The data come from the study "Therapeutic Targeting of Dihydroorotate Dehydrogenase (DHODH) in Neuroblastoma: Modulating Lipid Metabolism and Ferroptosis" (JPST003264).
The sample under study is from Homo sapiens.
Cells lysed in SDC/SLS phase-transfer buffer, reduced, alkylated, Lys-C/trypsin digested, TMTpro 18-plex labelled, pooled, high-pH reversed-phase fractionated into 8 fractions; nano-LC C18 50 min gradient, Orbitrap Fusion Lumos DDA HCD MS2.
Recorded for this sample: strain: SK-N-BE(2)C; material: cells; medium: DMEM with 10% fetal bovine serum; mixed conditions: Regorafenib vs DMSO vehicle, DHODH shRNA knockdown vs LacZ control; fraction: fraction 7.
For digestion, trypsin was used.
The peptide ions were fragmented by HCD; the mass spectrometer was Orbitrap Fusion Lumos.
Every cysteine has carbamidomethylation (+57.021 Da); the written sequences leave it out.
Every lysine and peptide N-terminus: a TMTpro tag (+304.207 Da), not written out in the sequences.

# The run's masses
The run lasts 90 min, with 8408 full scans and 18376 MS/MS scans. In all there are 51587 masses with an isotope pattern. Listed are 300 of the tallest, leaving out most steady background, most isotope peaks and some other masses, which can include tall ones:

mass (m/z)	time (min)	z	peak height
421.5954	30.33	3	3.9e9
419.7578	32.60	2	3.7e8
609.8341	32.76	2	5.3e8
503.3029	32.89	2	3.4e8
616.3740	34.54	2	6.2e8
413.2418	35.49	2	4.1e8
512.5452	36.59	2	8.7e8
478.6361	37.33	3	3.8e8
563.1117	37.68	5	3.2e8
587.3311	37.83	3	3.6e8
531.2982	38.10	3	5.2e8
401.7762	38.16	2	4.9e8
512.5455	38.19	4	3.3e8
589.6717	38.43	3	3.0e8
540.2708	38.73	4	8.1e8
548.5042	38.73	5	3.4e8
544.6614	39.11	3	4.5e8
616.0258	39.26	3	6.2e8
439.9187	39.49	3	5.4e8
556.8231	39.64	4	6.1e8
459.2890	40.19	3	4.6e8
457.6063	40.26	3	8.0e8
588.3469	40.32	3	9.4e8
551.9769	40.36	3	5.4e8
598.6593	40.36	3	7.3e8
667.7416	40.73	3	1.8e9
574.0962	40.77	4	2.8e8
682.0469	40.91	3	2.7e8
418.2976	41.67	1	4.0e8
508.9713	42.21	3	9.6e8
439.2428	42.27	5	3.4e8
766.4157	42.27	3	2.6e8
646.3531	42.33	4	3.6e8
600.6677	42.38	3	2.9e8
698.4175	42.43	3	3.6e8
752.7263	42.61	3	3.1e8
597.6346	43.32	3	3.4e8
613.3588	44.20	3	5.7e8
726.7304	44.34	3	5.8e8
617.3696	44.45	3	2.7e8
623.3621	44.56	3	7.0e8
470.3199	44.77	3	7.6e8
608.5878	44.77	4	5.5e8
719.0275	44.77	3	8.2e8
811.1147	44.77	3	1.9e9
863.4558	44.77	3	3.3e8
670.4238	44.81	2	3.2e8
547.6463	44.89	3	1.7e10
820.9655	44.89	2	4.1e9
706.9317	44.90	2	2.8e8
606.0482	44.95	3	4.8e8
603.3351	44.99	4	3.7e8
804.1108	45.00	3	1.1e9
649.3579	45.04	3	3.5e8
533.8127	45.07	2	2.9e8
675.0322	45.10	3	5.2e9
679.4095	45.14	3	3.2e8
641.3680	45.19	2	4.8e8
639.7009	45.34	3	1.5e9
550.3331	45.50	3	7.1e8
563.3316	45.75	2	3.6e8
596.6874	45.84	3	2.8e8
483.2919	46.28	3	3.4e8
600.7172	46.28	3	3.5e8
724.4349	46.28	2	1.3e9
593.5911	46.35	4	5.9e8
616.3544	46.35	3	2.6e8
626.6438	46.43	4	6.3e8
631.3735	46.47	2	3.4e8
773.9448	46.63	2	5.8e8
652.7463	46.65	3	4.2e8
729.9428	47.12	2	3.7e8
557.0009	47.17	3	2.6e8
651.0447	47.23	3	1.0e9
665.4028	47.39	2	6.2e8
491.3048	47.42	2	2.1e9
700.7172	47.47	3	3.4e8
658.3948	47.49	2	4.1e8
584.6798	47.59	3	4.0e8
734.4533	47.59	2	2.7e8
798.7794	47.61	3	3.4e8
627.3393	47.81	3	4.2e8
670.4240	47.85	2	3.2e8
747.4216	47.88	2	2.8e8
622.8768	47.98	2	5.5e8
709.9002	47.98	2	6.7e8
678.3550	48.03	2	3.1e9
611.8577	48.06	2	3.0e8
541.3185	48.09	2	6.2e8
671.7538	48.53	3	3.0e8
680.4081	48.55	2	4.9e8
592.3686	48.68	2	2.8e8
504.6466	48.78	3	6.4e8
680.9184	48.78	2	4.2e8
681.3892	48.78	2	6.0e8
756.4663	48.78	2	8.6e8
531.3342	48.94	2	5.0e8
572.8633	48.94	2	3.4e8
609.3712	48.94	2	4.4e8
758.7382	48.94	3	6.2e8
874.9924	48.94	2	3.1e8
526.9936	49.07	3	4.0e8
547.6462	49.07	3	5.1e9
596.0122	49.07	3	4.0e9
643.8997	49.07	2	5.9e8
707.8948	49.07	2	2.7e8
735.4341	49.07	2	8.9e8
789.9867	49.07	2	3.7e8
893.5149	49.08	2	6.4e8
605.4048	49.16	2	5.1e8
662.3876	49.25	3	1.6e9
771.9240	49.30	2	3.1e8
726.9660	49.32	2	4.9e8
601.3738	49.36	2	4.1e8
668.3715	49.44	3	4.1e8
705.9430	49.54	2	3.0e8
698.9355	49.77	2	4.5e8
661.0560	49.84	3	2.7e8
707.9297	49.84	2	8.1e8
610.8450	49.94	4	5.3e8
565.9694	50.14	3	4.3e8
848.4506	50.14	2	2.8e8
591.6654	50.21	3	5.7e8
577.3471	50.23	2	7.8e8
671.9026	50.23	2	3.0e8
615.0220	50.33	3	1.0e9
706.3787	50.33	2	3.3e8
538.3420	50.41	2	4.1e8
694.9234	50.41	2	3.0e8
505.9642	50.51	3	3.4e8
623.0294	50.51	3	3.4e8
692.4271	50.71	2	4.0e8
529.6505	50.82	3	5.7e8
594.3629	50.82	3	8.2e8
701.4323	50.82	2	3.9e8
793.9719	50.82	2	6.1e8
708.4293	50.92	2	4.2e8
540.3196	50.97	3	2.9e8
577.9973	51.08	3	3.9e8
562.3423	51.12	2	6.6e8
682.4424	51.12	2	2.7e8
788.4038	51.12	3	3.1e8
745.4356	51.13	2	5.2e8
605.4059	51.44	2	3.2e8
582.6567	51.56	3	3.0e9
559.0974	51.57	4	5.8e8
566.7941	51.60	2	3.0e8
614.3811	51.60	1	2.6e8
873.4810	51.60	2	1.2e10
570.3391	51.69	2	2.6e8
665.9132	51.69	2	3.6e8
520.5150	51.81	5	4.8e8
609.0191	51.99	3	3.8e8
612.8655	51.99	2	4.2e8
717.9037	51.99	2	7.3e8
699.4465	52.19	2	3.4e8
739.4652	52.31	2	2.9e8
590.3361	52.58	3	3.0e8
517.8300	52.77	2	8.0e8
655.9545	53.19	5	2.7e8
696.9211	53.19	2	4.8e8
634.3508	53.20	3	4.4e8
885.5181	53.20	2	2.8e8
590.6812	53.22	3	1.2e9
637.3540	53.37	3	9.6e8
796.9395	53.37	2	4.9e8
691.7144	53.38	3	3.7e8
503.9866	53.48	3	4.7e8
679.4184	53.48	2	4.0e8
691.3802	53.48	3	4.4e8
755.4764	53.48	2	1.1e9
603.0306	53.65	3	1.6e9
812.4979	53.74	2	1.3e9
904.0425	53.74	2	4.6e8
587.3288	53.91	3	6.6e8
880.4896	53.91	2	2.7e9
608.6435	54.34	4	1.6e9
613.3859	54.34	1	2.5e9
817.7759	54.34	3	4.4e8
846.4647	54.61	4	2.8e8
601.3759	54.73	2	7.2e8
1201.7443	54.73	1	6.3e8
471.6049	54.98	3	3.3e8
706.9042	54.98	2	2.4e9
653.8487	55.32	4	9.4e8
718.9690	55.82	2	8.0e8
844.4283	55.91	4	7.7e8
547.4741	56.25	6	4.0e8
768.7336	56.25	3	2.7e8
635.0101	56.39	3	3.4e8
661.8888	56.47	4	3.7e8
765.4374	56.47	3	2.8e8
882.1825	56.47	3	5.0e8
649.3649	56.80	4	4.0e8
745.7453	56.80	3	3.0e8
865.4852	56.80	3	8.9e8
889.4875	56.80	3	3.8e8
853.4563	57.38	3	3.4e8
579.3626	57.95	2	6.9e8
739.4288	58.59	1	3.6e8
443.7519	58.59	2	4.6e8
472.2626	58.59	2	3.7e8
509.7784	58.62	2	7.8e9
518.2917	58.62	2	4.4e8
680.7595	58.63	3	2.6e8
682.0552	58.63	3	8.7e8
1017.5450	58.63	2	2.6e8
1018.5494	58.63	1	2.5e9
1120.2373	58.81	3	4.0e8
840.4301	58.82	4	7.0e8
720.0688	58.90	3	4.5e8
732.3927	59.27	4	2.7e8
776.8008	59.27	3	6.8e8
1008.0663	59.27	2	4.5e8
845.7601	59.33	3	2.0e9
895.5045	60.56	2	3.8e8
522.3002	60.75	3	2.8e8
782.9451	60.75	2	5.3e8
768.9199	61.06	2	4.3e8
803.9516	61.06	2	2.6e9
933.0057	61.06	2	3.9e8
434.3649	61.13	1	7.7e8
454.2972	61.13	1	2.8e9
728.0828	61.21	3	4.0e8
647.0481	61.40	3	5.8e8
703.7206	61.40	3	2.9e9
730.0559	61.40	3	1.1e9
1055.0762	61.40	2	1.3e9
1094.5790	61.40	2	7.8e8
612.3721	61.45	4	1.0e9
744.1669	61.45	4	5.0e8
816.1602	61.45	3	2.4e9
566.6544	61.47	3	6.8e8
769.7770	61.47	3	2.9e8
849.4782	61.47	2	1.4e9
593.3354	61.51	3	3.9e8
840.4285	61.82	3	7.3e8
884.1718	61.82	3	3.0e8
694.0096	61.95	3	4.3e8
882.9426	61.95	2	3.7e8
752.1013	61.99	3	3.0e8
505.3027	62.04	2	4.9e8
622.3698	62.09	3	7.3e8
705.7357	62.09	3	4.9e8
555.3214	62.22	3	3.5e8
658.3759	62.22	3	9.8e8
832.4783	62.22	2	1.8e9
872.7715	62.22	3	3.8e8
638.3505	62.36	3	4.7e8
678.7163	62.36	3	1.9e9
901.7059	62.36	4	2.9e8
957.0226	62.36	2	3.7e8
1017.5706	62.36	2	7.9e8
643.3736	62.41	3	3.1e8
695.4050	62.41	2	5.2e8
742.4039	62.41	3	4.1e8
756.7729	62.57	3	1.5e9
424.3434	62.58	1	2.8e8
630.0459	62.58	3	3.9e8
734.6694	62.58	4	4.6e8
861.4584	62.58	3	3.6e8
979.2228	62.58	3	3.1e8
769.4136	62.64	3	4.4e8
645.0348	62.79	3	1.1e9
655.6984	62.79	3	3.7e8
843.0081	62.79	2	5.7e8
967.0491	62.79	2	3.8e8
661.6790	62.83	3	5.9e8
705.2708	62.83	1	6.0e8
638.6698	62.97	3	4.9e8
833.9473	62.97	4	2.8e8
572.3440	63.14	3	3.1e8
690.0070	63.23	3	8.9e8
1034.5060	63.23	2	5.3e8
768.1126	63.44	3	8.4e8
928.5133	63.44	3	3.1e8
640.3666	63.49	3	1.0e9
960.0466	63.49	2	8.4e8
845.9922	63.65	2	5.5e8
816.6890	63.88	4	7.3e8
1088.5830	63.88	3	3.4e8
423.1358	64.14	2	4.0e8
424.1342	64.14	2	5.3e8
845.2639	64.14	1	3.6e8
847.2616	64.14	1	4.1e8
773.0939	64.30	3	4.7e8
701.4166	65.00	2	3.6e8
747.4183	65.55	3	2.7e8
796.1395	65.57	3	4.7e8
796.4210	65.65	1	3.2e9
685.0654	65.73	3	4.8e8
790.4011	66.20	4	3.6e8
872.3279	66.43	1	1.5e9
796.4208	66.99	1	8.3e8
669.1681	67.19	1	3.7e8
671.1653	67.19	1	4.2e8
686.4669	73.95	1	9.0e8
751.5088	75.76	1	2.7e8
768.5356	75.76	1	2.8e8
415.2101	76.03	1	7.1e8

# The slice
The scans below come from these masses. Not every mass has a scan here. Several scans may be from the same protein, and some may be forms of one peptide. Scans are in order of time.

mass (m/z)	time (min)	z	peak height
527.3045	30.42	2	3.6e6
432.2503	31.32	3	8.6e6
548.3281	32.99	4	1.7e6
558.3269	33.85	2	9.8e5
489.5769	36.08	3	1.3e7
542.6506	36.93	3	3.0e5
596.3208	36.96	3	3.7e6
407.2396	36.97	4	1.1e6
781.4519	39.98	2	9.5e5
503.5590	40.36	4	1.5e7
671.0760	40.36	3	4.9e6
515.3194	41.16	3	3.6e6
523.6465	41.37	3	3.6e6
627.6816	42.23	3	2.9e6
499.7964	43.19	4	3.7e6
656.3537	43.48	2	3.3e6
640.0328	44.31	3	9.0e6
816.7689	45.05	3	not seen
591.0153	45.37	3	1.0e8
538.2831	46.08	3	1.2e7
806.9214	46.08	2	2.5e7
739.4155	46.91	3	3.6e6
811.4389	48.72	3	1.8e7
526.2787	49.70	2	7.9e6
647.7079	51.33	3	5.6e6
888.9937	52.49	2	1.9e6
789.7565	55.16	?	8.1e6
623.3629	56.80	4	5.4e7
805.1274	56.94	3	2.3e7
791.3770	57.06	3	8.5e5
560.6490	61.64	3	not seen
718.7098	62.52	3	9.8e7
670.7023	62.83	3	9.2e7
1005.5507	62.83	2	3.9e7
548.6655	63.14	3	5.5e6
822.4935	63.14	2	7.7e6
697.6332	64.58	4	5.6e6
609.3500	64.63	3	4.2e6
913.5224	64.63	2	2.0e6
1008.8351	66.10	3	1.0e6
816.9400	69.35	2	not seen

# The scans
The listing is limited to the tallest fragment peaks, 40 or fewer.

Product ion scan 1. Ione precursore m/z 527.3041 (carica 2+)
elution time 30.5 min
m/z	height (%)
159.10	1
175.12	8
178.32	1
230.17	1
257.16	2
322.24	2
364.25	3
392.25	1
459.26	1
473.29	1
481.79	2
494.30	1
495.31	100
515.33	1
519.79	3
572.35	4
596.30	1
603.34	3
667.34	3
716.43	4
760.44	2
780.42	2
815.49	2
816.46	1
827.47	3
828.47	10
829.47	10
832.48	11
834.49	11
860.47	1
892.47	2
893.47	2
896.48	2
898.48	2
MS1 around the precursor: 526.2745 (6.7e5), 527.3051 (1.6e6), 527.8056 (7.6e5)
Ranking:
1. SM[+15.9949]GAIVR [90%]
Source protein: NAD(P) transhydrogenase, mitochondrial (NNT, Q13423)
Matched peaks: 495.31 = parent-64^2; 175.12 = y1; 716.43 = b5-64; 603.34 = b4-64; 364.25 = a1; 667.34 = b4; 780.42 = b5; 257.16 = y2-17; 815.49 = b6-64; 596.30 = b3; 392.25 = b1; 515.33 = y5

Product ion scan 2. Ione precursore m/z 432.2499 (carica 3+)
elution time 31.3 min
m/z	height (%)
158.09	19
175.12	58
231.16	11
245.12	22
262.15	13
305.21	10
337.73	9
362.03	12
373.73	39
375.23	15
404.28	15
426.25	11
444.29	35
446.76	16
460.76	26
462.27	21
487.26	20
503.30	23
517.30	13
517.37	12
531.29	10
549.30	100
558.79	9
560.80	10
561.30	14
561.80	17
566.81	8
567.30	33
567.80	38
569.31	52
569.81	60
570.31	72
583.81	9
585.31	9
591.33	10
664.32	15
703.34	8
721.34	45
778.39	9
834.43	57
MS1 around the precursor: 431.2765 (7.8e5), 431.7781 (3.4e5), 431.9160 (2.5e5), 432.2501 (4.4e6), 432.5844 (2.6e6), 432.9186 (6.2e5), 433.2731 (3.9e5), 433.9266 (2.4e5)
Ranking:
1. RLGDSSLSR [99%]
Source protein: Eukaryotic translation initiation factor 3 subunit A (EIF3A, Q14152)
Matched peaks: 549.30 = y5; 175.12 = y1; 834.43 = y8; 721.34 = y7; 373.73 = b4^2; 460.76 = b6^2; 245.12 = y2-17; 462.27 = y4; 158.09 = y1-17; 664.32 = y6; 375.23 = y3; 517.30 = b7^2; 262.15 = y2; 426.25 = parent-18^3; 231.16 = b1^2; 531.29 = y5-18; 305.21 = tag ion; 703.34 = y7-18

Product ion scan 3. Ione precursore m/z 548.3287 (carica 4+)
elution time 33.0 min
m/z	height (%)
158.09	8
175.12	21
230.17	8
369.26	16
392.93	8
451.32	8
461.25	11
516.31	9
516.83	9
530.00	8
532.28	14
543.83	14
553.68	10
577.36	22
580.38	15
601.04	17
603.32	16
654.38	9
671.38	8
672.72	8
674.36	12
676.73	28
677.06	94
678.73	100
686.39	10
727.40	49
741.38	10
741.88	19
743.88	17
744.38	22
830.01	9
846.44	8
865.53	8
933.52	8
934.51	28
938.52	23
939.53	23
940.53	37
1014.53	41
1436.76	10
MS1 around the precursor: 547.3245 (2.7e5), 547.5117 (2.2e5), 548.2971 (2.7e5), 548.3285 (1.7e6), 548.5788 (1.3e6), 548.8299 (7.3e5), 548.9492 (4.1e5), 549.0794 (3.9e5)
Ranking:
1. KPVSRPATAAAAAAGSR [99%]
Source protein: ATP-dependent RNA helicase DHX29 (DHX29, Q7Z478)
Matched peaks: 727.40 = y16^2; 1014.53 = y12; 577.36 = b12^3; 175.12 = y1; 601.04 = b13^3; 369.26 = b1^2; 603.32 = y7; 580.38 = b5-17^2; 543.83 = parent-18^4; 532.28 = y6; 674.36 = y8; 461.25 = y5; 553.68 = b11^3; 1436.76 = y16-17; 830.01 = b11^2; 158.09 = y1-17; 530.00 = b10^3; 865.53 = b12^2; 392.93 = b5^3; 846.44 = y10

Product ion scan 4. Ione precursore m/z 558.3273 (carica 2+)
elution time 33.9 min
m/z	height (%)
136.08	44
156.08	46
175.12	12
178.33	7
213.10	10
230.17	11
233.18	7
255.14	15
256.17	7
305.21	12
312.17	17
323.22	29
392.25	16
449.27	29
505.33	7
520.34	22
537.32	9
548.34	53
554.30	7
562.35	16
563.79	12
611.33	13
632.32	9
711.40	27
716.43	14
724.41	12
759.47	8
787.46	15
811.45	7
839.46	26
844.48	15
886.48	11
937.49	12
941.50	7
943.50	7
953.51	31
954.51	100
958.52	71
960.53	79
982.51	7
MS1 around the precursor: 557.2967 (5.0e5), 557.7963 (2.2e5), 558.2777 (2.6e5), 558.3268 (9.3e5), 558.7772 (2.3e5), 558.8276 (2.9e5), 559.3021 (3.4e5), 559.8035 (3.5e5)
Ranking:
1. SLGPGAGPR [99%]
Source protein: Endonuclease III-like protein 1 (NTHL1, P78549)
Matched peaks: 312.17 = y3-17; 562.35 = b3; 392.25 = b1; 787.46 = b6; 255.14 = y2-17; 844.48 = b7; 716.43 = b5; 611.33 = y7; 175.12 = y1; 305.21 = tag ion; 724.41 = y8; 759.47 = a6; 505.33 = b2; 554.30 = y6

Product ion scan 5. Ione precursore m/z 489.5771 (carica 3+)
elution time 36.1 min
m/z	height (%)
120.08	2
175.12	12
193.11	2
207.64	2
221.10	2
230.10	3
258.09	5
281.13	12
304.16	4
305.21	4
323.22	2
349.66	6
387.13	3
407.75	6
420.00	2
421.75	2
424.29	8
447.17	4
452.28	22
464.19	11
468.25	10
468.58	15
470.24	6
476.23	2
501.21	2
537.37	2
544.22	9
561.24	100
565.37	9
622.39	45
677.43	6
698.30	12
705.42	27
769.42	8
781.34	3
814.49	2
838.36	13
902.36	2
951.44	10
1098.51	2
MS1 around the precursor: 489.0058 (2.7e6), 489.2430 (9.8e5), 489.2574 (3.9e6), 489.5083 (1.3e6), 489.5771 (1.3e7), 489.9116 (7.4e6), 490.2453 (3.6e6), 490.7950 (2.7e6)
Ranking:
1. FLGM[+15.9949]HPCER [99%]
Source protein: Coatomer subunit gamma-1 (COPG1, Q9Y678)
Matched peaks: 561.24 = y4; 622.39 = b3; 705.42 = b4-64; 452.28 = b1; 468.58 = parent-64^3 13C; 838.36 = y7-64; 175.12 = y1; 698.30 = y5; 281.13 = y4^2; 464.19 = y3; 468.25 = parent-64^3; 951.44 = y8-64; 544.22 = y4-17; 565.37 = b2; 424.29 = a1; 769.42 = b4; 349.66 = y5^2; 258.09 = int PC; 305.21 = tag ion; 304.16 = y2; 447.17 = y3-17; 781.34 = y6-64; 387.13 = int PCE; 230.10 = int PC-28; 902.36 = y7; 120.08 = Imm-F; 537.37 = a2

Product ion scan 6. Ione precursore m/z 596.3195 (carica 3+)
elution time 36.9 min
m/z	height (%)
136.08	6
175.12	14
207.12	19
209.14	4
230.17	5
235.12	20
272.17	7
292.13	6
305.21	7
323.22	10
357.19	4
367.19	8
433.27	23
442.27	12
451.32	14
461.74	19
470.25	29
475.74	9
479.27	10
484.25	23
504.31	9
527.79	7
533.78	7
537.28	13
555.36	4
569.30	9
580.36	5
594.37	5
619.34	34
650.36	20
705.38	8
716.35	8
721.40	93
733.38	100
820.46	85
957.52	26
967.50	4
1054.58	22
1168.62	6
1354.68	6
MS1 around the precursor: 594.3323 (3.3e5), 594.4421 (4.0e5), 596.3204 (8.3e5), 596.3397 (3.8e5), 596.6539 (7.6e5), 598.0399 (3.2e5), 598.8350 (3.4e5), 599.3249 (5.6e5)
Ranking:
1. QADNPHVALYQAR [99%]
Source protein: Hypoxia up-regulated protein 1 (HYOU1, Q9Y4L1)
Matched peaks: 733.38 = b4; 721.40 = y6; 820.46 = y7; 619.34 = b3; 957.52 = y8; 484.25 = b6^2; 433.27 = b1; 1054.58 = y9; 235.12 = int PH; 650.36 = y5; 207.12 = int PH-28; 175.12 = y1; 537.28 = y4; 479.27 = y8^2; 504.31 = b2; 569.30 = b8^2; 475.74 = b6-17^2; 705.38 = a4; 716.35 = b4-17; 533.78 = b7^2; 305.21 = tag ion; 527.79 = y9^2; 292.13 = int YQ; 1354.68 = y12; 136.08 = Imm-Y; 1168.62 = y10; 357.19 = y3-17

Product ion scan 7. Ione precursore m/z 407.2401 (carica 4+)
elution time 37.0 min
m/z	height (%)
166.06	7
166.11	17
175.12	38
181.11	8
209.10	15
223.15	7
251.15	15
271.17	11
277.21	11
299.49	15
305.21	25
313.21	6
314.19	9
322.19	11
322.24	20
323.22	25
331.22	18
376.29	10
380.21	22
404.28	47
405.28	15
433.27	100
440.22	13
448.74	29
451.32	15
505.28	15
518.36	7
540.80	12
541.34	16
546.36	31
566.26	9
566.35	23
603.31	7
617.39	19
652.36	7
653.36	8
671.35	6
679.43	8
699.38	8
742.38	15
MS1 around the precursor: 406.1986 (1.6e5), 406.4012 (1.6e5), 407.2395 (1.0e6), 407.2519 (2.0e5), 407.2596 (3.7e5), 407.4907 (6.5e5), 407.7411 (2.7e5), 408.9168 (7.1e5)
Ranking:
1. QIALHAELDRR [99%]
Source protein: DCC-interacting protein 13-alpha (APPL1, Q9UKG1)
Matched peaks: 433.27 = b1; 175.12 = y1; 546.36 = b2; 448.74 = y7^2; 305.21 = tag ion; 380.21 = y6^2; 617.39 = b3; 331.22 = y2; 166.11 = y2^2; 299.49 = y7^3; 505.28 = y8^2; 742.38 = y6-17; 209.10 = int HA; 251.15 = int LH; 405.28 = a1; 440.22 = y7-17^2; 540.80 = y9^2; 322.19 = int ALH; 314.19 = y2-17; 181.11 = int HA-28; 223.15 = int LH-28; 518.36 = a2; 671.35 = y5-17; 313.21 = y2-18

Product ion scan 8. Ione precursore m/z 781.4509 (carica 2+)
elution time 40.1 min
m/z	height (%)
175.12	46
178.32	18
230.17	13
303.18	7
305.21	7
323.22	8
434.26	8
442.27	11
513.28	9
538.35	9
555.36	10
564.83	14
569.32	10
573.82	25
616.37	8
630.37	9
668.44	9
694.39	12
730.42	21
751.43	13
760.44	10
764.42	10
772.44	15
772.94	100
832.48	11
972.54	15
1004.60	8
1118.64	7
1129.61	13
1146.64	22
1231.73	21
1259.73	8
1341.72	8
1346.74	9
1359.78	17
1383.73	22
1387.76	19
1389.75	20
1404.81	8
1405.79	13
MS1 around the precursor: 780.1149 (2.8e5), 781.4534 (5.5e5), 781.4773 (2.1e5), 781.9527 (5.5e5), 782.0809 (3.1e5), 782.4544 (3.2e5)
Ranking:
1. ERLESLNIQR [99%]
Source protein: Eukaryotic translation initiation factor 3 subunit A (EIF3A, Q14152)
Matched peaks: 772.94 = parent-17^2; 175.12 = y1; 573.82 = b7^2; 1146.64 = b7; 1231.73 = a8; 730.42 = y6; 972.54 = y8; 772.44 = parent-18^2; 564.83 = y9^2; 1129.61 = b7-17; 694.39 = b9^2; 832.48 = b4; 513.28 = y4-17; 630.37 = b8^2; 1259.73 = b8; 434.26 = b1; 305.21 = tag ion; 1118.64 = a7; 303.18 = y2

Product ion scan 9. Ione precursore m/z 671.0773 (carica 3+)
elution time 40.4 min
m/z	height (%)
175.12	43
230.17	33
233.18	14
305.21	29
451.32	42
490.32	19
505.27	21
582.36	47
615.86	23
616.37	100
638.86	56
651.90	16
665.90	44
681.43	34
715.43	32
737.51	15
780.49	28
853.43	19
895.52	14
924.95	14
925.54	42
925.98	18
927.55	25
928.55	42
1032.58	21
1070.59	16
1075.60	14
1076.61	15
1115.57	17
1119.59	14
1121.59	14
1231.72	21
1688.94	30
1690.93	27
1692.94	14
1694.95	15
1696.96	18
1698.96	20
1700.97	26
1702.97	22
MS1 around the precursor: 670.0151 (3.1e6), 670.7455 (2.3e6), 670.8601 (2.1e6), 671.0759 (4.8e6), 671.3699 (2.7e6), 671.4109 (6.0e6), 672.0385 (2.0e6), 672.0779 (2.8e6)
Ranking:
1. KIEHDVVMK [99%]
Source protein: Leydig cell tumor 10 kDa protein homolog (C19orf53, Q9UNZ5)
Matched peaks: 616.37 = b5^2; 582.36 = y2; 665.90 = b6^2; 451.32 = y1; 681.43 = y3; 715.43 = b7^2; 305.21 = tag ion; 780.49 = y4; 1032.58 = y6; 1231.72 = b5; 490.32 = b3^2; 737.51 = b1; 895.52 = y5

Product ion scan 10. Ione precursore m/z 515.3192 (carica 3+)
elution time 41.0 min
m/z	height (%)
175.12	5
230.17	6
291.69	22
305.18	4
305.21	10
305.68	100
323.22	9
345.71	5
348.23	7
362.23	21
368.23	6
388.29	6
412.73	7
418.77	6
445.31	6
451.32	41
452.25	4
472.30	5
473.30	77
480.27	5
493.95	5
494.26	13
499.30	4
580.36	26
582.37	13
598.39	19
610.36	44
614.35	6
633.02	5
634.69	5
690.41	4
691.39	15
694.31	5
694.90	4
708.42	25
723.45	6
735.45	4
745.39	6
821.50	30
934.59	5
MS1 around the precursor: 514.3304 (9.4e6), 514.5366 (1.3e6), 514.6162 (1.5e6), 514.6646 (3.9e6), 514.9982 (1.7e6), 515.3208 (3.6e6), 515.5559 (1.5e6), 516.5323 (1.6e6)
Ranking:
1. PAHILQEK [99%]
Source protein: Eukaryotic translation initiation factor 3 subunit A (EIF3A, Q14152)
Matched peaks: 305.68 = b3^2; 473.30 = b2; 610.36 = b3; 451.32 = y1; 821.50 = y4; 580.36 = y2; 708.42 = y3; 362.23 = b4^2; 691.39 = y3-17; 582.37 = a3; 305.21 = tag ion; 723.45 = b4; 418.77 = b5^2; 445.31 = a2; 345.71 = y3-18^2; 934.59 = y5; 690.41 = y3-18

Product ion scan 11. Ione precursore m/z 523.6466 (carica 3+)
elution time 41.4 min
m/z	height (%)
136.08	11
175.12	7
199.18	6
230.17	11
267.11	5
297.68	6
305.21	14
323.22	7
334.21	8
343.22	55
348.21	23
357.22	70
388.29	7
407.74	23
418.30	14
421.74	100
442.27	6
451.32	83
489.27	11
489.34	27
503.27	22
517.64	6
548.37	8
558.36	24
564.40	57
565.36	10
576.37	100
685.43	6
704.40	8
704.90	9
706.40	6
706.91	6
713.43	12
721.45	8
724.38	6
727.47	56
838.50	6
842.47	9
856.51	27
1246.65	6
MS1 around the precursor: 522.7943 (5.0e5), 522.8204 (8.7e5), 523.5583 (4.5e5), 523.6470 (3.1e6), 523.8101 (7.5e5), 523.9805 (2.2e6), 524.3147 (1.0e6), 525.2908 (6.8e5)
Ranking:
1. LASHEYLK [99%]
Source protein: Lactadherin (MFGE8, Q08431)
Matched peaks: 576.37 = b3; 421.74 = b5^2; 451.32 = y1; 357.22 = b4^2; 564.40 = y2; 727.47 = y3; 856.51 = y4; 489.34 = b2; 558.36 = b3-18; 348.21 = b4-18^2; 503.27 = b6^2; 418.30 = b1; 305.21 = tag ion; 713.43 = b4; 136.08 = Imm-Y; 842.47 = b5; 548.37 = a3; 838.50 = y4-18; 685.43 = a4; 517.64 = parent-18^3; 267.11 = int HE

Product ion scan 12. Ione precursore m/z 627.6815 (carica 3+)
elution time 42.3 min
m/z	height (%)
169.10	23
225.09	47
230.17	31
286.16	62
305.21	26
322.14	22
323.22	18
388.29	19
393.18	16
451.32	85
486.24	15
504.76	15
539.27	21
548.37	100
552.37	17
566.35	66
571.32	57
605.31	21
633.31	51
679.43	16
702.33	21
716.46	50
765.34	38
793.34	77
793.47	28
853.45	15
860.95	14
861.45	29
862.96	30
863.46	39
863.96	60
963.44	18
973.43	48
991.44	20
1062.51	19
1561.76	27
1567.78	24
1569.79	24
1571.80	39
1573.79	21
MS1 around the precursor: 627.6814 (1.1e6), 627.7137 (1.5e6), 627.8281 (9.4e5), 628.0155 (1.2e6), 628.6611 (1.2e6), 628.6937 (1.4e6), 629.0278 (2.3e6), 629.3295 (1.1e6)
Ranking:
1. YFSERGDAVTK [60%]
2. none of these [40%]
Source protein: Proteasome activator complex subunit 1 (PSME1, Q06323), if the peptide is right
Matched peaks: 451.32 = y1; 305.21 = tag ion; 552.37 = y2

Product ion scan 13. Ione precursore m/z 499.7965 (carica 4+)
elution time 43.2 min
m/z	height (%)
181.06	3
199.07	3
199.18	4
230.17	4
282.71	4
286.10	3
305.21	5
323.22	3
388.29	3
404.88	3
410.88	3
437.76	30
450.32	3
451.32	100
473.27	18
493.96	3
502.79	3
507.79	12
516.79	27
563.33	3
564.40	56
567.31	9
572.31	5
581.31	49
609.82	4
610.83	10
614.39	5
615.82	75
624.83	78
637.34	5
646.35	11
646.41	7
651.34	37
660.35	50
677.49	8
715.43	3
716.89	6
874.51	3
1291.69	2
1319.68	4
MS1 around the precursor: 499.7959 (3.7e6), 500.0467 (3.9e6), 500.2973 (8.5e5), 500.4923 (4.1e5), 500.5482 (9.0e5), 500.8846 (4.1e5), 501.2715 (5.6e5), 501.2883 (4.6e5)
Ranking:
1. RAVAGDASESALLK [99%]
Source protein: Sodium/potassium-transporting ATPase subunit alpha-1 (ATP1A1, P05023)
Matched peaks: 451.32 = y1; 624.83 = b10^2; 615.82 = b10-18^2; 564.40 = y2; 660.35 = b11^2; 581.31 = b9^2; 651.34 = b11-18^2; 437.76 = b6^2; 516.79 = b8^2; 473.27 = b7^2; 507.79 = b8-18^2; 677.49 = y3; 716.89 = b12^2; 572.31 = b9-18^2; 305.21 = tag ion; 1319.68 = b11; 282.71 = y2^2; 874.51 = b6; 1291.69 = a11

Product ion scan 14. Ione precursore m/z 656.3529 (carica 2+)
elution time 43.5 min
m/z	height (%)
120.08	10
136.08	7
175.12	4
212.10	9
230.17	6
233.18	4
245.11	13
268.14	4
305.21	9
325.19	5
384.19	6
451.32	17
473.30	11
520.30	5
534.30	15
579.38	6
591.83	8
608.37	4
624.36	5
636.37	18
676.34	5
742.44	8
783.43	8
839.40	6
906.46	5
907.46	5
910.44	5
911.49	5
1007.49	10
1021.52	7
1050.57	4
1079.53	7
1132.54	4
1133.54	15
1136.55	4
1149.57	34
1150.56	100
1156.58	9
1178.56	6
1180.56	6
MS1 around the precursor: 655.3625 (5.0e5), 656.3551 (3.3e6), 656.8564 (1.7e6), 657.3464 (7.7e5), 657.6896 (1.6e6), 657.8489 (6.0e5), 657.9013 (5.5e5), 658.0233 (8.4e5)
Ranking:
1. PAYFQRPE [99%]
Source protein: Eukaryotic translation initiation factor 3 subunit A (EIF3A, Q14152)
Matched peaks: 636.37 = b3; 534.30 = b6^2; 245.11 = y2; 473.30 = b2; 120.08 = Imm-F; 305.21 = tag ion; 783.43 = b4; 136.08 = Imm-Y; 384.19 = y3-17; 839.40 = y6; 676.34 = y5; 911.49 = b5; 910.44 = y7; 1050.57 = b6-17; 608.37 = a3

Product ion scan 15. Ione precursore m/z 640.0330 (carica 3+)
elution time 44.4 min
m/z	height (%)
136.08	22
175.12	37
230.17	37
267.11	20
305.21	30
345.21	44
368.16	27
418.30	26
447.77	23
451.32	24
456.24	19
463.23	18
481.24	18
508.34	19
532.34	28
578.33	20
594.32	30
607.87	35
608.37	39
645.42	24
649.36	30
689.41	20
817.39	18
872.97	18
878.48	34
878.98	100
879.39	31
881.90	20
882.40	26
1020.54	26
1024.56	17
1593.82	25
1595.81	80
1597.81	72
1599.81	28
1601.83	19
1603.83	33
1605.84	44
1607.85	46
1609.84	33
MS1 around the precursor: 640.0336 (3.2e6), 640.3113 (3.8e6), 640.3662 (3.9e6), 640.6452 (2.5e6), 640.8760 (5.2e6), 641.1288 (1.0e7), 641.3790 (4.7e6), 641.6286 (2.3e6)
Ranking:
1. INLYTDRETGK [90%]
Source protein: RNA-binding protein FUS (FUS, P35637)
Matched peaks: 305.21 = tag ion; 532.34 = b2; 418.30 = b1; 645.42 = b3; 451.32 = y1; 447.77 = y5^2; 136.08 = Imm-Y; 508.34 = y2; 1024.56 = b6

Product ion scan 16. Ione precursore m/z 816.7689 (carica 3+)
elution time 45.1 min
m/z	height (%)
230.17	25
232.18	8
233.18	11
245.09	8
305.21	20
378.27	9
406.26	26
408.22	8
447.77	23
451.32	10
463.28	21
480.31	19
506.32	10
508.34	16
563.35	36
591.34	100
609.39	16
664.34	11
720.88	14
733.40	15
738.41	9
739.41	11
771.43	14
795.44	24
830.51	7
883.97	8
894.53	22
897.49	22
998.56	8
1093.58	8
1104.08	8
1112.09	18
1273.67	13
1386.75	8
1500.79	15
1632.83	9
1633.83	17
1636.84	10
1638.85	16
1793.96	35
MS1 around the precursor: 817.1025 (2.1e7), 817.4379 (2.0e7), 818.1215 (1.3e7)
Compared with scan 15, the neutral mass is about 530.21 Da heavier. Recurring here: that scan's y1, y2 and y5^2.
Ranking:
1. TGQPM[+15.9949]INLYTDRETGK [99%]
Source protein: RNA-binding protein FUS (FUS, P35637)
Matched peaks: 591.34 = b3; 563.35 = a3; 1793.96 = y13-64; 406.26 = b1; 795.44 = parent-64^3; 447.77 = y5^2; 894.53 = y5; 463.28 = b2; 305.21 = tag ion; 508.34 = y2; 609.39 = y3; 1500.79 = y10; 771.43 = b5-64; 1273.67 = y8; 451.32 = y1; 378.27 = a1; 245.09 = int PM[+15.9949]; 998.56 = b7-64; 1093.58 = y7-17; 1386.75 = y9

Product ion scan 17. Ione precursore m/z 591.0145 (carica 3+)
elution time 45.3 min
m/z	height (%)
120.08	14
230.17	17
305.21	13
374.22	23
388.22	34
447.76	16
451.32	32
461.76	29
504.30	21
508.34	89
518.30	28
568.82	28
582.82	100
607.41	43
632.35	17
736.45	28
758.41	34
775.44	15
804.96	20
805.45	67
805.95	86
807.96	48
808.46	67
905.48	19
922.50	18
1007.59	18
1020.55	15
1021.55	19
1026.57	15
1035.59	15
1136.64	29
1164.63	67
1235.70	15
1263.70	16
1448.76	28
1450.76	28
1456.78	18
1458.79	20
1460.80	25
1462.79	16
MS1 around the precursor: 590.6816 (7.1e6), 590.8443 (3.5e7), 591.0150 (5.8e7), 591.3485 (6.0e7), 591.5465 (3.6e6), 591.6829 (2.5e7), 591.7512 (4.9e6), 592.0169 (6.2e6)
Ranking:
1. RANEFLEVGK [99%]
Source protein: Eukaryotic translation initiation factor 3 subunit A (EIF3A, Q14152)
Matched peaks: 582.82 = b7^2; 508.34 = y2; 1164.63 = b7; 607.41 = y3; 388.22 = b4^2; 758.41 = b4-17; 451.32 = y1; 461.76 = b5^2; 1136.64 = a7; 518.30 = b6^2; 736.45 = y4; 905.48 = b5-17; 922.50 = b5; 1007.59 = a6; 632.35 = b8^2; 1263.70 = b8; 775.44 = b4; 1035.59 = b6; 1235.70 = a8; 120.08 = Imm-F; 305.21 = tag ion

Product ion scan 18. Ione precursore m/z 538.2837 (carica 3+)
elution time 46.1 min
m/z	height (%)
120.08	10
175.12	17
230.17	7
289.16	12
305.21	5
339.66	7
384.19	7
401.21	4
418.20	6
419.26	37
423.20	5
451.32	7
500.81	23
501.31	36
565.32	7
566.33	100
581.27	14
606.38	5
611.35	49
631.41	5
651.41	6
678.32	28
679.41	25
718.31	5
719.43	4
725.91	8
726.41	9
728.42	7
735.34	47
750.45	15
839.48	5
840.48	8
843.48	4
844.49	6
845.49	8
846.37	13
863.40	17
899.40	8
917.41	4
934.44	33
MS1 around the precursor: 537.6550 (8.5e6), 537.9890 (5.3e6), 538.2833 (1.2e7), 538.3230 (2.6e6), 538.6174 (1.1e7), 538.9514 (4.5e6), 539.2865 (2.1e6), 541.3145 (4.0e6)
Ranking:
1. NFIAQGPYENR [99%]
Source protein: V-type proton ATPase subunit B, brain isoform (ATP6V1B2, P21281)
Matched peaks: 566.33 = b2; 735.34 = y6; 419.26 = b1; 934.44 = y8; 678.32 = y5; 679.41 = b3; 863.40 = y7; 175.12 = y1; 750.45 = b4; 581.27 = y4; 846.37 = y7-17; 289.16 = y2; 120.08 = Imm-F; 339.66 = y5^2; 418.20 = y3; 651.41 = a3; 423.20 = y7-18^2; 718.31 = y6-17; 305.21 = tag ion; 917.41 = y8-17

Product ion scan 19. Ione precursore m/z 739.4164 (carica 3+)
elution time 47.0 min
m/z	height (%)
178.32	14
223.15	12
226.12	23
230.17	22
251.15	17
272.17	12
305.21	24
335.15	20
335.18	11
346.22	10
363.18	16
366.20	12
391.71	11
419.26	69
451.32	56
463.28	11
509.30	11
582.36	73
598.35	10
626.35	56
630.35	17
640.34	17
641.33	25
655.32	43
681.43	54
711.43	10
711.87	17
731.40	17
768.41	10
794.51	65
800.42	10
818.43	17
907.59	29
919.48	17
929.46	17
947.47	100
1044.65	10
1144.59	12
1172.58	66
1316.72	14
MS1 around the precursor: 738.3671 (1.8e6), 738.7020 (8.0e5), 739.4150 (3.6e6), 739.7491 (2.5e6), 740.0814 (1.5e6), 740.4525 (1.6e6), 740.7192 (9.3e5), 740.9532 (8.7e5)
Ranking:
1. NPNTSEPQHLLVMK [99%]
Source protein: Sodium/potassium-transporting ATPase subunit alpha-1 (ATP1A1, P05023)
Matched peaks: 947.47 = b6; 582.36 = y2; 419.26 = b1; 1172.58 = b8; 794.51 = y4; 451.32 = y1; 681.43 = y3; 655.32 = b9^2; 907.59 = y5; 305.21 = tag ion; 226.12 = int PQ; 630.35 = b3; 818.43 = b5; 711.87 = b10^2; 919.48 = a6; 929.46 = b6-18; 251.15 = int HL; 731.40 = b4; 363.18 = int PQH; 1144.59 = a8; 223.15 = int HL-28; 800.42 = b5-18; 1044.65 = y6; 768.41 = b11^2

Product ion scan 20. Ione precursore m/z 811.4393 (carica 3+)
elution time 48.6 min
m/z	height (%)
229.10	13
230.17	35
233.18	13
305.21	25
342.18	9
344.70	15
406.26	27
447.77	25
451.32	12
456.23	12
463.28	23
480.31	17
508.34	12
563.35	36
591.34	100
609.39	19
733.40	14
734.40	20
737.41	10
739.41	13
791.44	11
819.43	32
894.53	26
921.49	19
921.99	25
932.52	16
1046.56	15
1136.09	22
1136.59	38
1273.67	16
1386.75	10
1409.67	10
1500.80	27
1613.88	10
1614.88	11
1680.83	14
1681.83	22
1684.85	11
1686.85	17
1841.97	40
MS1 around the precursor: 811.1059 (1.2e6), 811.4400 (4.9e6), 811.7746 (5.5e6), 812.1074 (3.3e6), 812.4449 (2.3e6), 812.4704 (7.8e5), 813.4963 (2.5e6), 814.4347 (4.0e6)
Compared with scan 16, the neutral mass is about 15.99 Da lighter. Shared peaks include scan 16's y1, y2, y3, y5, y5^2, y8, y9 and y10.
Ranking:
1. TGQPMINLYTDRETGK [99%]
Source protein: RNA-binding protein FUS (FUS, P35637)
Matched peaks: 591.34 = b3; 1841.97 = y13; 563.35 = a3; 819.43 = b5; 406.26 = b1; 1500.80 = y10; 894.53 = y5; 447.77 = y5^2; 921.99 = y13^2 13C; 305.21 = tag ion; 463.28 = b2; 609.39 = y3; 921.49 = y13^2; 932.52 = b6; 1273.67 = y8; 1046.56 = b7; 229.10 = int PM; 508.34 = y2; 456.23 = int PMIN; 451.32 = y1; 1614.88 = y11 13C; 791.44 = a5; 1613.88 = y11; 1386.75 = y9; 342.18 = int PMI

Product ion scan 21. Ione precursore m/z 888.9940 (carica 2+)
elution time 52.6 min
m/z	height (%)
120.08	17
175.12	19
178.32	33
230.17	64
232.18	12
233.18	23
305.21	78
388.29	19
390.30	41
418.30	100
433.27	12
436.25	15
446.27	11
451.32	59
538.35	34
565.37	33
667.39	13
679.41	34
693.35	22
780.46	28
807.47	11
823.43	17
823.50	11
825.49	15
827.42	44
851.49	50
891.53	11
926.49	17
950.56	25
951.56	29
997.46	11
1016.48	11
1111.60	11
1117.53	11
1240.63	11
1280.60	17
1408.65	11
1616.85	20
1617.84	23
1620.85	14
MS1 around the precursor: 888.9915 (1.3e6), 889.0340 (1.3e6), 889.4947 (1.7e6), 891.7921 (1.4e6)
Ranking:
1. LFNTAVCESK [99%]
Source protein: N-alpha-acetyltransferase 15, NatA auxiliary subunit (NAA15, Q9BXJ9)
Matched peaks: 418.30 = b1; 305.21 = tag ion; 451.32 = y1; 851.49 = b5; 827.42 = y4; 390.30 = a1; 538.35 = y2; 679.41 = b3; 565.37 = b2; 951.56 = b6 13C; 780.46 = b4; 950.56 = b6; 120.08 = Imm-F; 926.49 = y5; 667.39 = y3; 823.50 = a5

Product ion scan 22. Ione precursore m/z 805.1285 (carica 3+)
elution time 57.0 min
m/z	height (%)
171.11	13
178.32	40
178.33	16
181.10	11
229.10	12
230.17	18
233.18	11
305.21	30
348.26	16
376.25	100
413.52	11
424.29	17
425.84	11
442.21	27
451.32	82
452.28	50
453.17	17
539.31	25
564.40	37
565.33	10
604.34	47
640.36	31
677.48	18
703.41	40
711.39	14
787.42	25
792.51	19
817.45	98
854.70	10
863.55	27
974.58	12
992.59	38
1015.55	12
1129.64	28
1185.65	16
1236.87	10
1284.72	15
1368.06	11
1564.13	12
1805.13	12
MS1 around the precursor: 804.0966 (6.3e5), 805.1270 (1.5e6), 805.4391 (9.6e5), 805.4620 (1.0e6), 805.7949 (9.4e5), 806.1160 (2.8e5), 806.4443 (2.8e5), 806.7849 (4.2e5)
Ranking:
1. APMVNPTLGVHEADLLK [99%]
Source protein: NAD(P) transhydrogenase, mitochondrial (NNT, Q13423)
Matched peaks: 376.25 = b1; 817.45 = b5; 451.32 = y1; 604.34 = b3; 703.41 = b4; 992.59 = y6; 564.40 = y2; 305.21 = tag ion; 1129.64 = y7; 442.21 = int PMVN; 863.55 = y5; 792.51 = y4; 677.48 = y3; 453.17 = int HEAD; 1185.65 = b9; 348.26 = a1; 1284.72 = b10; 711.39 = b11^2; 171.11 = int LG; 1015.55 = b7; 229.10 = int PM; 974.58 = y6-18; 565.33 = y7^2

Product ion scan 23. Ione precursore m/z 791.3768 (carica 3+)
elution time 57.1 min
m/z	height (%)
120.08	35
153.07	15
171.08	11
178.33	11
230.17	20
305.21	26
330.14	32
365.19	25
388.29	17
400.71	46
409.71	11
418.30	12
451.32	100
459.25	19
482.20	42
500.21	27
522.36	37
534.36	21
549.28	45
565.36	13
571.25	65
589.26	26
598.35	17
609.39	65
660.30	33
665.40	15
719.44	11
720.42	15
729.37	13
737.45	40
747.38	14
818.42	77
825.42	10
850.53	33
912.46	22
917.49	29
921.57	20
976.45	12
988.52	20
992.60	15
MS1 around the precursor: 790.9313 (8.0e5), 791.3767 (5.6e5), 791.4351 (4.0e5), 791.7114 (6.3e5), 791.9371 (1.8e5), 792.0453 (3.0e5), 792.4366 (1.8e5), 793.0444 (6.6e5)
Ranking:
1. EDPTAVACTFSCMM[+15.9949]K [95%]
Source protein: Coatomer subunit gamma-1 (COPG1, Q9Y678)
Matched peaks: 451.32 = y1; 818.42 = b5; 549.28 = b2; 120.08 = Imm-F; 917.49 = b6; 305.21 = tag ion; 912.46 = y5-64; 534.36 = y2-64; 988.52 = b7; 598.35 = y2; 665.40 = y3-64; 747.38 = b4; 729.37 = b4-18; 976.45 = y5; 825.42 = y4-64

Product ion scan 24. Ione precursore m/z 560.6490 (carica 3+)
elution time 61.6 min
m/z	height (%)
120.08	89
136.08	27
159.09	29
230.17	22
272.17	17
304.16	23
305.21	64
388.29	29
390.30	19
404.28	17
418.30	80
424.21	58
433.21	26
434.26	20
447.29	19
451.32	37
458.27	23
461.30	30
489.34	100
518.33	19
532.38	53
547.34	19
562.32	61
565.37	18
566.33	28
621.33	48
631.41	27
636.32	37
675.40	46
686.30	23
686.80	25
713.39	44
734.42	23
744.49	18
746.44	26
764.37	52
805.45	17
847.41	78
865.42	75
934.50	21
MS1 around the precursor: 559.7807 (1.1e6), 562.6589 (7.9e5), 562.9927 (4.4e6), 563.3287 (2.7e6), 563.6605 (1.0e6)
Ranking:
1. AADIAEALYSVPR [99%]
Source protein: Transcription factor COE2 (EBF2, Q9HAK2) (or a close relative)
Matched peaks: 305.21 = tag ion; 562.32 = b3; 621.33 = y5; 675.40 = b4; 136.08 = Imm-Y; 746.44 = b5; 458.27 = y4; 734.42 = y6; 934.50 = y8; 447.29 = b2; 805.45 = y7; 272.17 = y2

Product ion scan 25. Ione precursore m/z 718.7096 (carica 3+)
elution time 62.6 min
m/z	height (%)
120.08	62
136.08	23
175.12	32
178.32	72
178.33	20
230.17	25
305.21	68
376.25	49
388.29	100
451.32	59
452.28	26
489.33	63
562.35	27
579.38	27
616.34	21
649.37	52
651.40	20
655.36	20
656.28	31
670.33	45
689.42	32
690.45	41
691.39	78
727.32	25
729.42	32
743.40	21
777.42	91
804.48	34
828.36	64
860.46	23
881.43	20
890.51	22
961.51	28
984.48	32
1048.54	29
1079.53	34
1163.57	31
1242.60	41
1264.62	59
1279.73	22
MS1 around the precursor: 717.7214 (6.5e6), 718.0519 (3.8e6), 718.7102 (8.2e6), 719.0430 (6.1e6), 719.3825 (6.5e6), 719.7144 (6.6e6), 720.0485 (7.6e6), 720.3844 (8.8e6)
Ranking:
1. ALCQITDSTMLQAIER [99%]
Source protein: Coatomer subunit gamma-1 (COPG1, Q9Y678)
Matched peaks: 777.42 = b4; 305.21 = tag ion; 489.33 = b2; 1264.62 = y11; 649.37 = b3; 376.25 = b1; 729.42 = y6; 175.12 = y1; 1163.57 = y10; 1048.54 = y9; 961.51 = y8; 860.46 = y7; 890.51 = b5; 616.34 = y5; 881.43 = y15-17^2

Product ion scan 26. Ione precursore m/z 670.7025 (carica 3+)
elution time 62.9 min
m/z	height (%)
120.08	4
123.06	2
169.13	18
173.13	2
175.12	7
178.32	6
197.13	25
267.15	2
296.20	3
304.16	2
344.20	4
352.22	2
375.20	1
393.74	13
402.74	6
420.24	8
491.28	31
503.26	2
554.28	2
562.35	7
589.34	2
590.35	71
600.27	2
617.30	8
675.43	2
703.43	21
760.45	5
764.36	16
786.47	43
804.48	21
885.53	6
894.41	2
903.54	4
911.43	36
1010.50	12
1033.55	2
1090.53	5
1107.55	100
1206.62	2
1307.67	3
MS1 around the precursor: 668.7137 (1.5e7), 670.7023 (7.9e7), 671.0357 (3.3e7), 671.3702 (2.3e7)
Ranking:
1. DAVITVPVFFNQAER [99%]
Source protein: Hypoxia up-regulated protein 1 (HYOU1, Q9Y4L1)
Matched peaks: 1107.55 = y9; 590.35 = b3; 786.47 = b5-18; 911.43 = y7; 491.28 = b2; 197.13 = int VP; 804.48 = b5; 703.43 = b4; 169.13 = int VP-28; 764.36 = y6; 1010.50 = y8; 617.30 = y5; 420.24 = b1; 175.12 = y1; 562.35 = a3; 885.53 = b6-18; 1090.53 = y9-17; 903.54 = b6; 120.08 = Imm-F; 344.20 = int PVF; 296.20 = int VPV; 1307.67 = y11; 503.26 = y4; 1206.62 = y10; 894.41 = y7-17; 554.28 = y9^2; 600.27 = y5-17; 675.43 = a4; 304.16 = y2; 375.20 = y3

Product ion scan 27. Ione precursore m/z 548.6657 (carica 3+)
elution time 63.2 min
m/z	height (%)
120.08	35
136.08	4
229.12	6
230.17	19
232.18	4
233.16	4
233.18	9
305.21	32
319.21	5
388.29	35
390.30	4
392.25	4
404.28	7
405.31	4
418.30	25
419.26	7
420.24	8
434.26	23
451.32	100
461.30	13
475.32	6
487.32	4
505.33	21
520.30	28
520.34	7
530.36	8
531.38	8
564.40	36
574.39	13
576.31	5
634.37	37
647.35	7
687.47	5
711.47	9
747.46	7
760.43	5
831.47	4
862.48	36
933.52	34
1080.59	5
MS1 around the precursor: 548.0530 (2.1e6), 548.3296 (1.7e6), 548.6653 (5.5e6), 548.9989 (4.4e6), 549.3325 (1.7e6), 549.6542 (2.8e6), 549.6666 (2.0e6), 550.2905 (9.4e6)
Ranking:
1. ISELDAFLK [99%]
Source protein: Proteasome activator complex subunit 1 (PSME1, Q06323)
Matched peaks: 451.32 = y1; 634.37 = b3; 862.48 = b5; 564.40 = y2; 120.08 = Imm-F; 933.52 = b6; 305.21 = tag ion; 418.30 = b1; 505.33 = b2; 711.47 = y3; 747.46 = b4; 229.12 = int LD; 1080.59 = b7; 487.32 = b2-18; 390.30 = a1

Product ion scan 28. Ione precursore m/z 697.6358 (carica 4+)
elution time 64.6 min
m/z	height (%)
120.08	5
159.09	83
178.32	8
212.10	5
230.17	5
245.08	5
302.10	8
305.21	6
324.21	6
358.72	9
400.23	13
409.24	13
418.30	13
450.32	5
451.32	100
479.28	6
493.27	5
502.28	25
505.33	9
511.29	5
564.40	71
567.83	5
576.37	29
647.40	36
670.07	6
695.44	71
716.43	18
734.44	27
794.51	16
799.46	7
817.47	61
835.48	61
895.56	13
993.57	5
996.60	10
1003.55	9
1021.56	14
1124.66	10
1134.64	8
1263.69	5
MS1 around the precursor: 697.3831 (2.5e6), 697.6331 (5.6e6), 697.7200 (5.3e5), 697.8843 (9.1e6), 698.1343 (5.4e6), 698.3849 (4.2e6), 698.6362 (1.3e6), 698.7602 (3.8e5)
Ranking:
1. LSAASTWLEDEGVGATTVMLK [90%]
Source protein: Hypoxia up-regulated protein 1 (HYOU1, Q9Y4L1)
Matched peaks: 451.32 = y1; 159.09 = Imm-W; 695.44 = y3; 564.40 = y2; 835.48 = b6; 817.47 = b6-18; 647.40 = b4; 576.37 = b3; 734.44 = b5; 716.43 = b5-18; 794.51 = y4; 1021.56 = b7; 418.30 = b1; 895.56 = y5; 996.60 = y6; 1124.66 = y8; 1003.55 = b7-18; 505.33 = b2; 1134.64 = b8; 302.10 = int DEG; 305.21 = tag ion; 1263.69 = b9; 245.08 = int ED; 993.57 = a7

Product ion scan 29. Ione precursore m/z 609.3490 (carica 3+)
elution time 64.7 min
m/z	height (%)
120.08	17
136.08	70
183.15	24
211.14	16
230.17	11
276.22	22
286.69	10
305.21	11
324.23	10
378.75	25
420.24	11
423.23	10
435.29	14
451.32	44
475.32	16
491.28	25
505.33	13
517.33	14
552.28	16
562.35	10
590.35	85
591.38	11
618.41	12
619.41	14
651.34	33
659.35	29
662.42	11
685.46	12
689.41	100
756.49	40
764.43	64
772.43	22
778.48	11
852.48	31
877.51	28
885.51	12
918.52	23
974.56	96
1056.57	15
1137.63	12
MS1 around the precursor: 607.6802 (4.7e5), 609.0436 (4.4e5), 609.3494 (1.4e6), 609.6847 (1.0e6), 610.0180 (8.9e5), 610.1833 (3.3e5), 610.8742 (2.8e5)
Ranking:
1. DAVVYPILVEFTR [99%]
Source protein: Hypoxia up-regulated protein 1 (HYOU1, Q9Y4L1)
Matched peaks: 689.41 = b4; 974.56 = y8; 590.35 = b3; 136.08 = Imm-Y; 764.43 = y6; 651.34 = y5; 852.48 = b5; 877.51 = y7; 491.28 = b2; 183.15 = int PI-28; 120.08 = Imm-F; 552.28 = y4; 211.14 = int PI; 1137.63 = y9; 305.21 = tag ion; 420.24 = b1; 562.35 = a3; 423.23 = y3; 324.23 = int PIL

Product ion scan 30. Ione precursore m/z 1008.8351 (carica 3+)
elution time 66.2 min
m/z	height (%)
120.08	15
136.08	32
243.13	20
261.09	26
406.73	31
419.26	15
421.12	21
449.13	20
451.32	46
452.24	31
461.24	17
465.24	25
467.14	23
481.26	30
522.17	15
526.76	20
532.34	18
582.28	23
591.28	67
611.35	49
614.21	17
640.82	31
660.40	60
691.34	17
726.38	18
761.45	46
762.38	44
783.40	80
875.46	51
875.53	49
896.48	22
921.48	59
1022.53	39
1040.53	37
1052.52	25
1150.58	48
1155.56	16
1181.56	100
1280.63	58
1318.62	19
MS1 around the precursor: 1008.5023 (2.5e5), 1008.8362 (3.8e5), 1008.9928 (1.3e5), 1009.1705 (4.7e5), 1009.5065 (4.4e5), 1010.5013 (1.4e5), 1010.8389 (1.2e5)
Ranking:
1. NLQTCMEVLEALYDGSLGDCK [99%]
Source protein: N-alpha-acetyltransferase 15, NatA auxiliary subunit (NAA15, Q9BXJ9)
Matched peaks: 1181.56 = b7; 783.40 = y4; 660.40 = b3; 921.48 = b5; 1280.63 = b8; 611.35 = y2; 451.32 = y1; 761.45 = b4; 1022.53 = y7-18; 1040.53 = y7; 136.08 = Imm-Y; 261.09 = int ME; 1052.52 = b6; 896.48 = y5; 421.12 = int CME; 243.13 = int LE; 1318.62 = y9; 726.38 = y3; 532.34 = b2; 1155.56 = y8; 419.26 = b1; 522.17 = int TCME

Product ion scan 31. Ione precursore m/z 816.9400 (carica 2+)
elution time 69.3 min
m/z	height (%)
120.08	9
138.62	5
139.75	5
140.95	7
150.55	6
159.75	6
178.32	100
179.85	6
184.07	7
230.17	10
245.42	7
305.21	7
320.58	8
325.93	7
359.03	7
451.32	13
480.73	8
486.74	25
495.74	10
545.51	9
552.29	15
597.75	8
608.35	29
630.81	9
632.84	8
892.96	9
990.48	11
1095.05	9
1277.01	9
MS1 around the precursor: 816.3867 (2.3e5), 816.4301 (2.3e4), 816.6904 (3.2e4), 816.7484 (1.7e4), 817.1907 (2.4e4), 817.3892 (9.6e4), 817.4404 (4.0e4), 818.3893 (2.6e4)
Ranking: no reliable match

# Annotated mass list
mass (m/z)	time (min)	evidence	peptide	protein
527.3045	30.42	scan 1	SM[+15.9949]GAIVR	NNT
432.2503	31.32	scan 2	RLGDSSLSR	EIF3A
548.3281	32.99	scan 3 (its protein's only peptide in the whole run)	KPVSRPATAAAAAAGSR	DHX29 (rests on one peptide)
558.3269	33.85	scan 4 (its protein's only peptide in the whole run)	SLGPGAGPR	NTHL1 (rests on one peptide)
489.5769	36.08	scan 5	FLGM[+15.9949]HPCER	COPG1
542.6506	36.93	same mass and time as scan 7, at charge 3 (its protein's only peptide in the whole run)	QIALHAELDRR	APPL1 (rests on one peptide)
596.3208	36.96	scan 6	QADNPHVALYQAR	HYOU1
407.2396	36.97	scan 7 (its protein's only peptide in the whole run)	QIALHAELDRR	APPL1 (rests on one peptide)
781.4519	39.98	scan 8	ERLESLNIQR	EIF3A
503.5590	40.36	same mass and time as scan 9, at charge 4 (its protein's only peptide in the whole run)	KIEHDVVMK	C19orf53 (rests on one peptide)
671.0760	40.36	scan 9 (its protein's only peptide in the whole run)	KIEHDVVMK	C19orf53 (rests on one peptide)
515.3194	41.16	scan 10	PAHILQEK	EIF3A
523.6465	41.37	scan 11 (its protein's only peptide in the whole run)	LASHEYLK	MFGE8 (rests on one peptide)
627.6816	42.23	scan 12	YFSERGDAVTK (uncertain)	PSME1, if the peptide is right
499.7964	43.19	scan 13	RAVAGDASESALLK	ATP1A1
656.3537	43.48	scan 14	PAYFQRPE	EIF3A
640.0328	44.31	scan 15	INLYTDRETGK	FUS
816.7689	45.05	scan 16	TGQPM[+15.9949]INLYTDRETGK	FUS
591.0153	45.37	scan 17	RANEFLEVGK	EIF3A
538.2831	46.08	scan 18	NFIAQGPYENR	ATP6V1B2
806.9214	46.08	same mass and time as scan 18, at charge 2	NFIAQGPYENR	ATP6V1B2
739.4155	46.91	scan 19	NPNTSEPQHLLVMK	ATP1A1
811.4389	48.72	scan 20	TGQPMINLYTDRETGK	FUS
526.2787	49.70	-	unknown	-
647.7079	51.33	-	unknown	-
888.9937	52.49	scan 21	LFNTAVCESK	NAA15
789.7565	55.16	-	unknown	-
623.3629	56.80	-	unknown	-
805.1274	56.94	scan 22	APMVNPTLGVHEADLLK	NNT
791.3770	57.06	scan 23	EDPTAVACTFSCMM[+15.9949]K	COPG1
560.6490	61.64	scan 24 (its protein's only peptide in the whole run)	AADIAEALYSVPR	EBF2 (or a close relative) (rests on one peptide)
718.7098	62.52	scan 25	ALCQITDSTMLQAIER	COPG1
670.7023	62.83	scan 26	DAVITVPVFFNQAER	HYOU1
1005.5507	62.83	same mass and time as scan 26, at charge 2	DAVITVPVFFNQAER	HYOU1
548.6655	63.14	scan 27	ISELDAFLK	PSME1
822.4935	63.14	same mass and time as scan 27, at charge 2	ISELDAFLK	PSME1
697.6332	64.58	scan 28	LSAASTWLEDEGVGATTVMLK	HYOU1
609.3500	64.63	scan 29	DAVVYPILVEFTR	HYOU1
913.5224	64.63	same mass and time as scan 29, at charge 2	DAVVYPILVEFTR	HYOU1
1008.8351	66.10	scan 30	NLQTCMEVLEALYDGSLGDCK	NAA15
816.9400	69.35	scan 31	unknown	-

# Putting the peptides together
- Scans 1 and 22: 2 peptides of NAD(P) transhydrogenase, mitochondrial (NNT, Q13423). These scans cover residues 130-146 and 248-254 of its 1086 residues.
- Scans 2, 8, 10, 14 and 17: 5 peptides of Eukaryotic translation initiation factor 3 subunit A (EIF3A, Q14152). These scans cover residues 2-9, 14-23, 539-546, 580-589 and 877-885 of its 1382 residues.
- Scans 5, 23 and 25: 3 peptides of Coatomer subunit gamma-1 (COPG1, Q9Y678). These scans cover residues 127-142, 715-729 and 807-815 of its 874 residues.
- Scans 6, 26, 28 and 29: 4 peptides of Hypoxia up-regulated protein 1 (HYOU1, Q9Y4L1). These scans cover residues 107-119, 171-185, 439-451 and 775-795 of its 999 residues.
- Scans 13 and 19: 2 peptides of Sodium/potassium-transporting ATPase subunit alpha-1 (ATP1A1, P05023). These scans cover residues 445-458 and 495-508 of its 1023 residues.
- Scans 15, 16 and 20: 2 peptides of RNA-binding protein FUS (FUS, P35637). These scans cover residues 317-332 of its 526 residues.
- Scans 21 and 30: 2 peptides of N-alpha-acetyltransferase 15, NatA auxiliary subunit (NAA15, Q9BXJ9). These scans cover residues 715-724 and 798-818 of its 866 residues.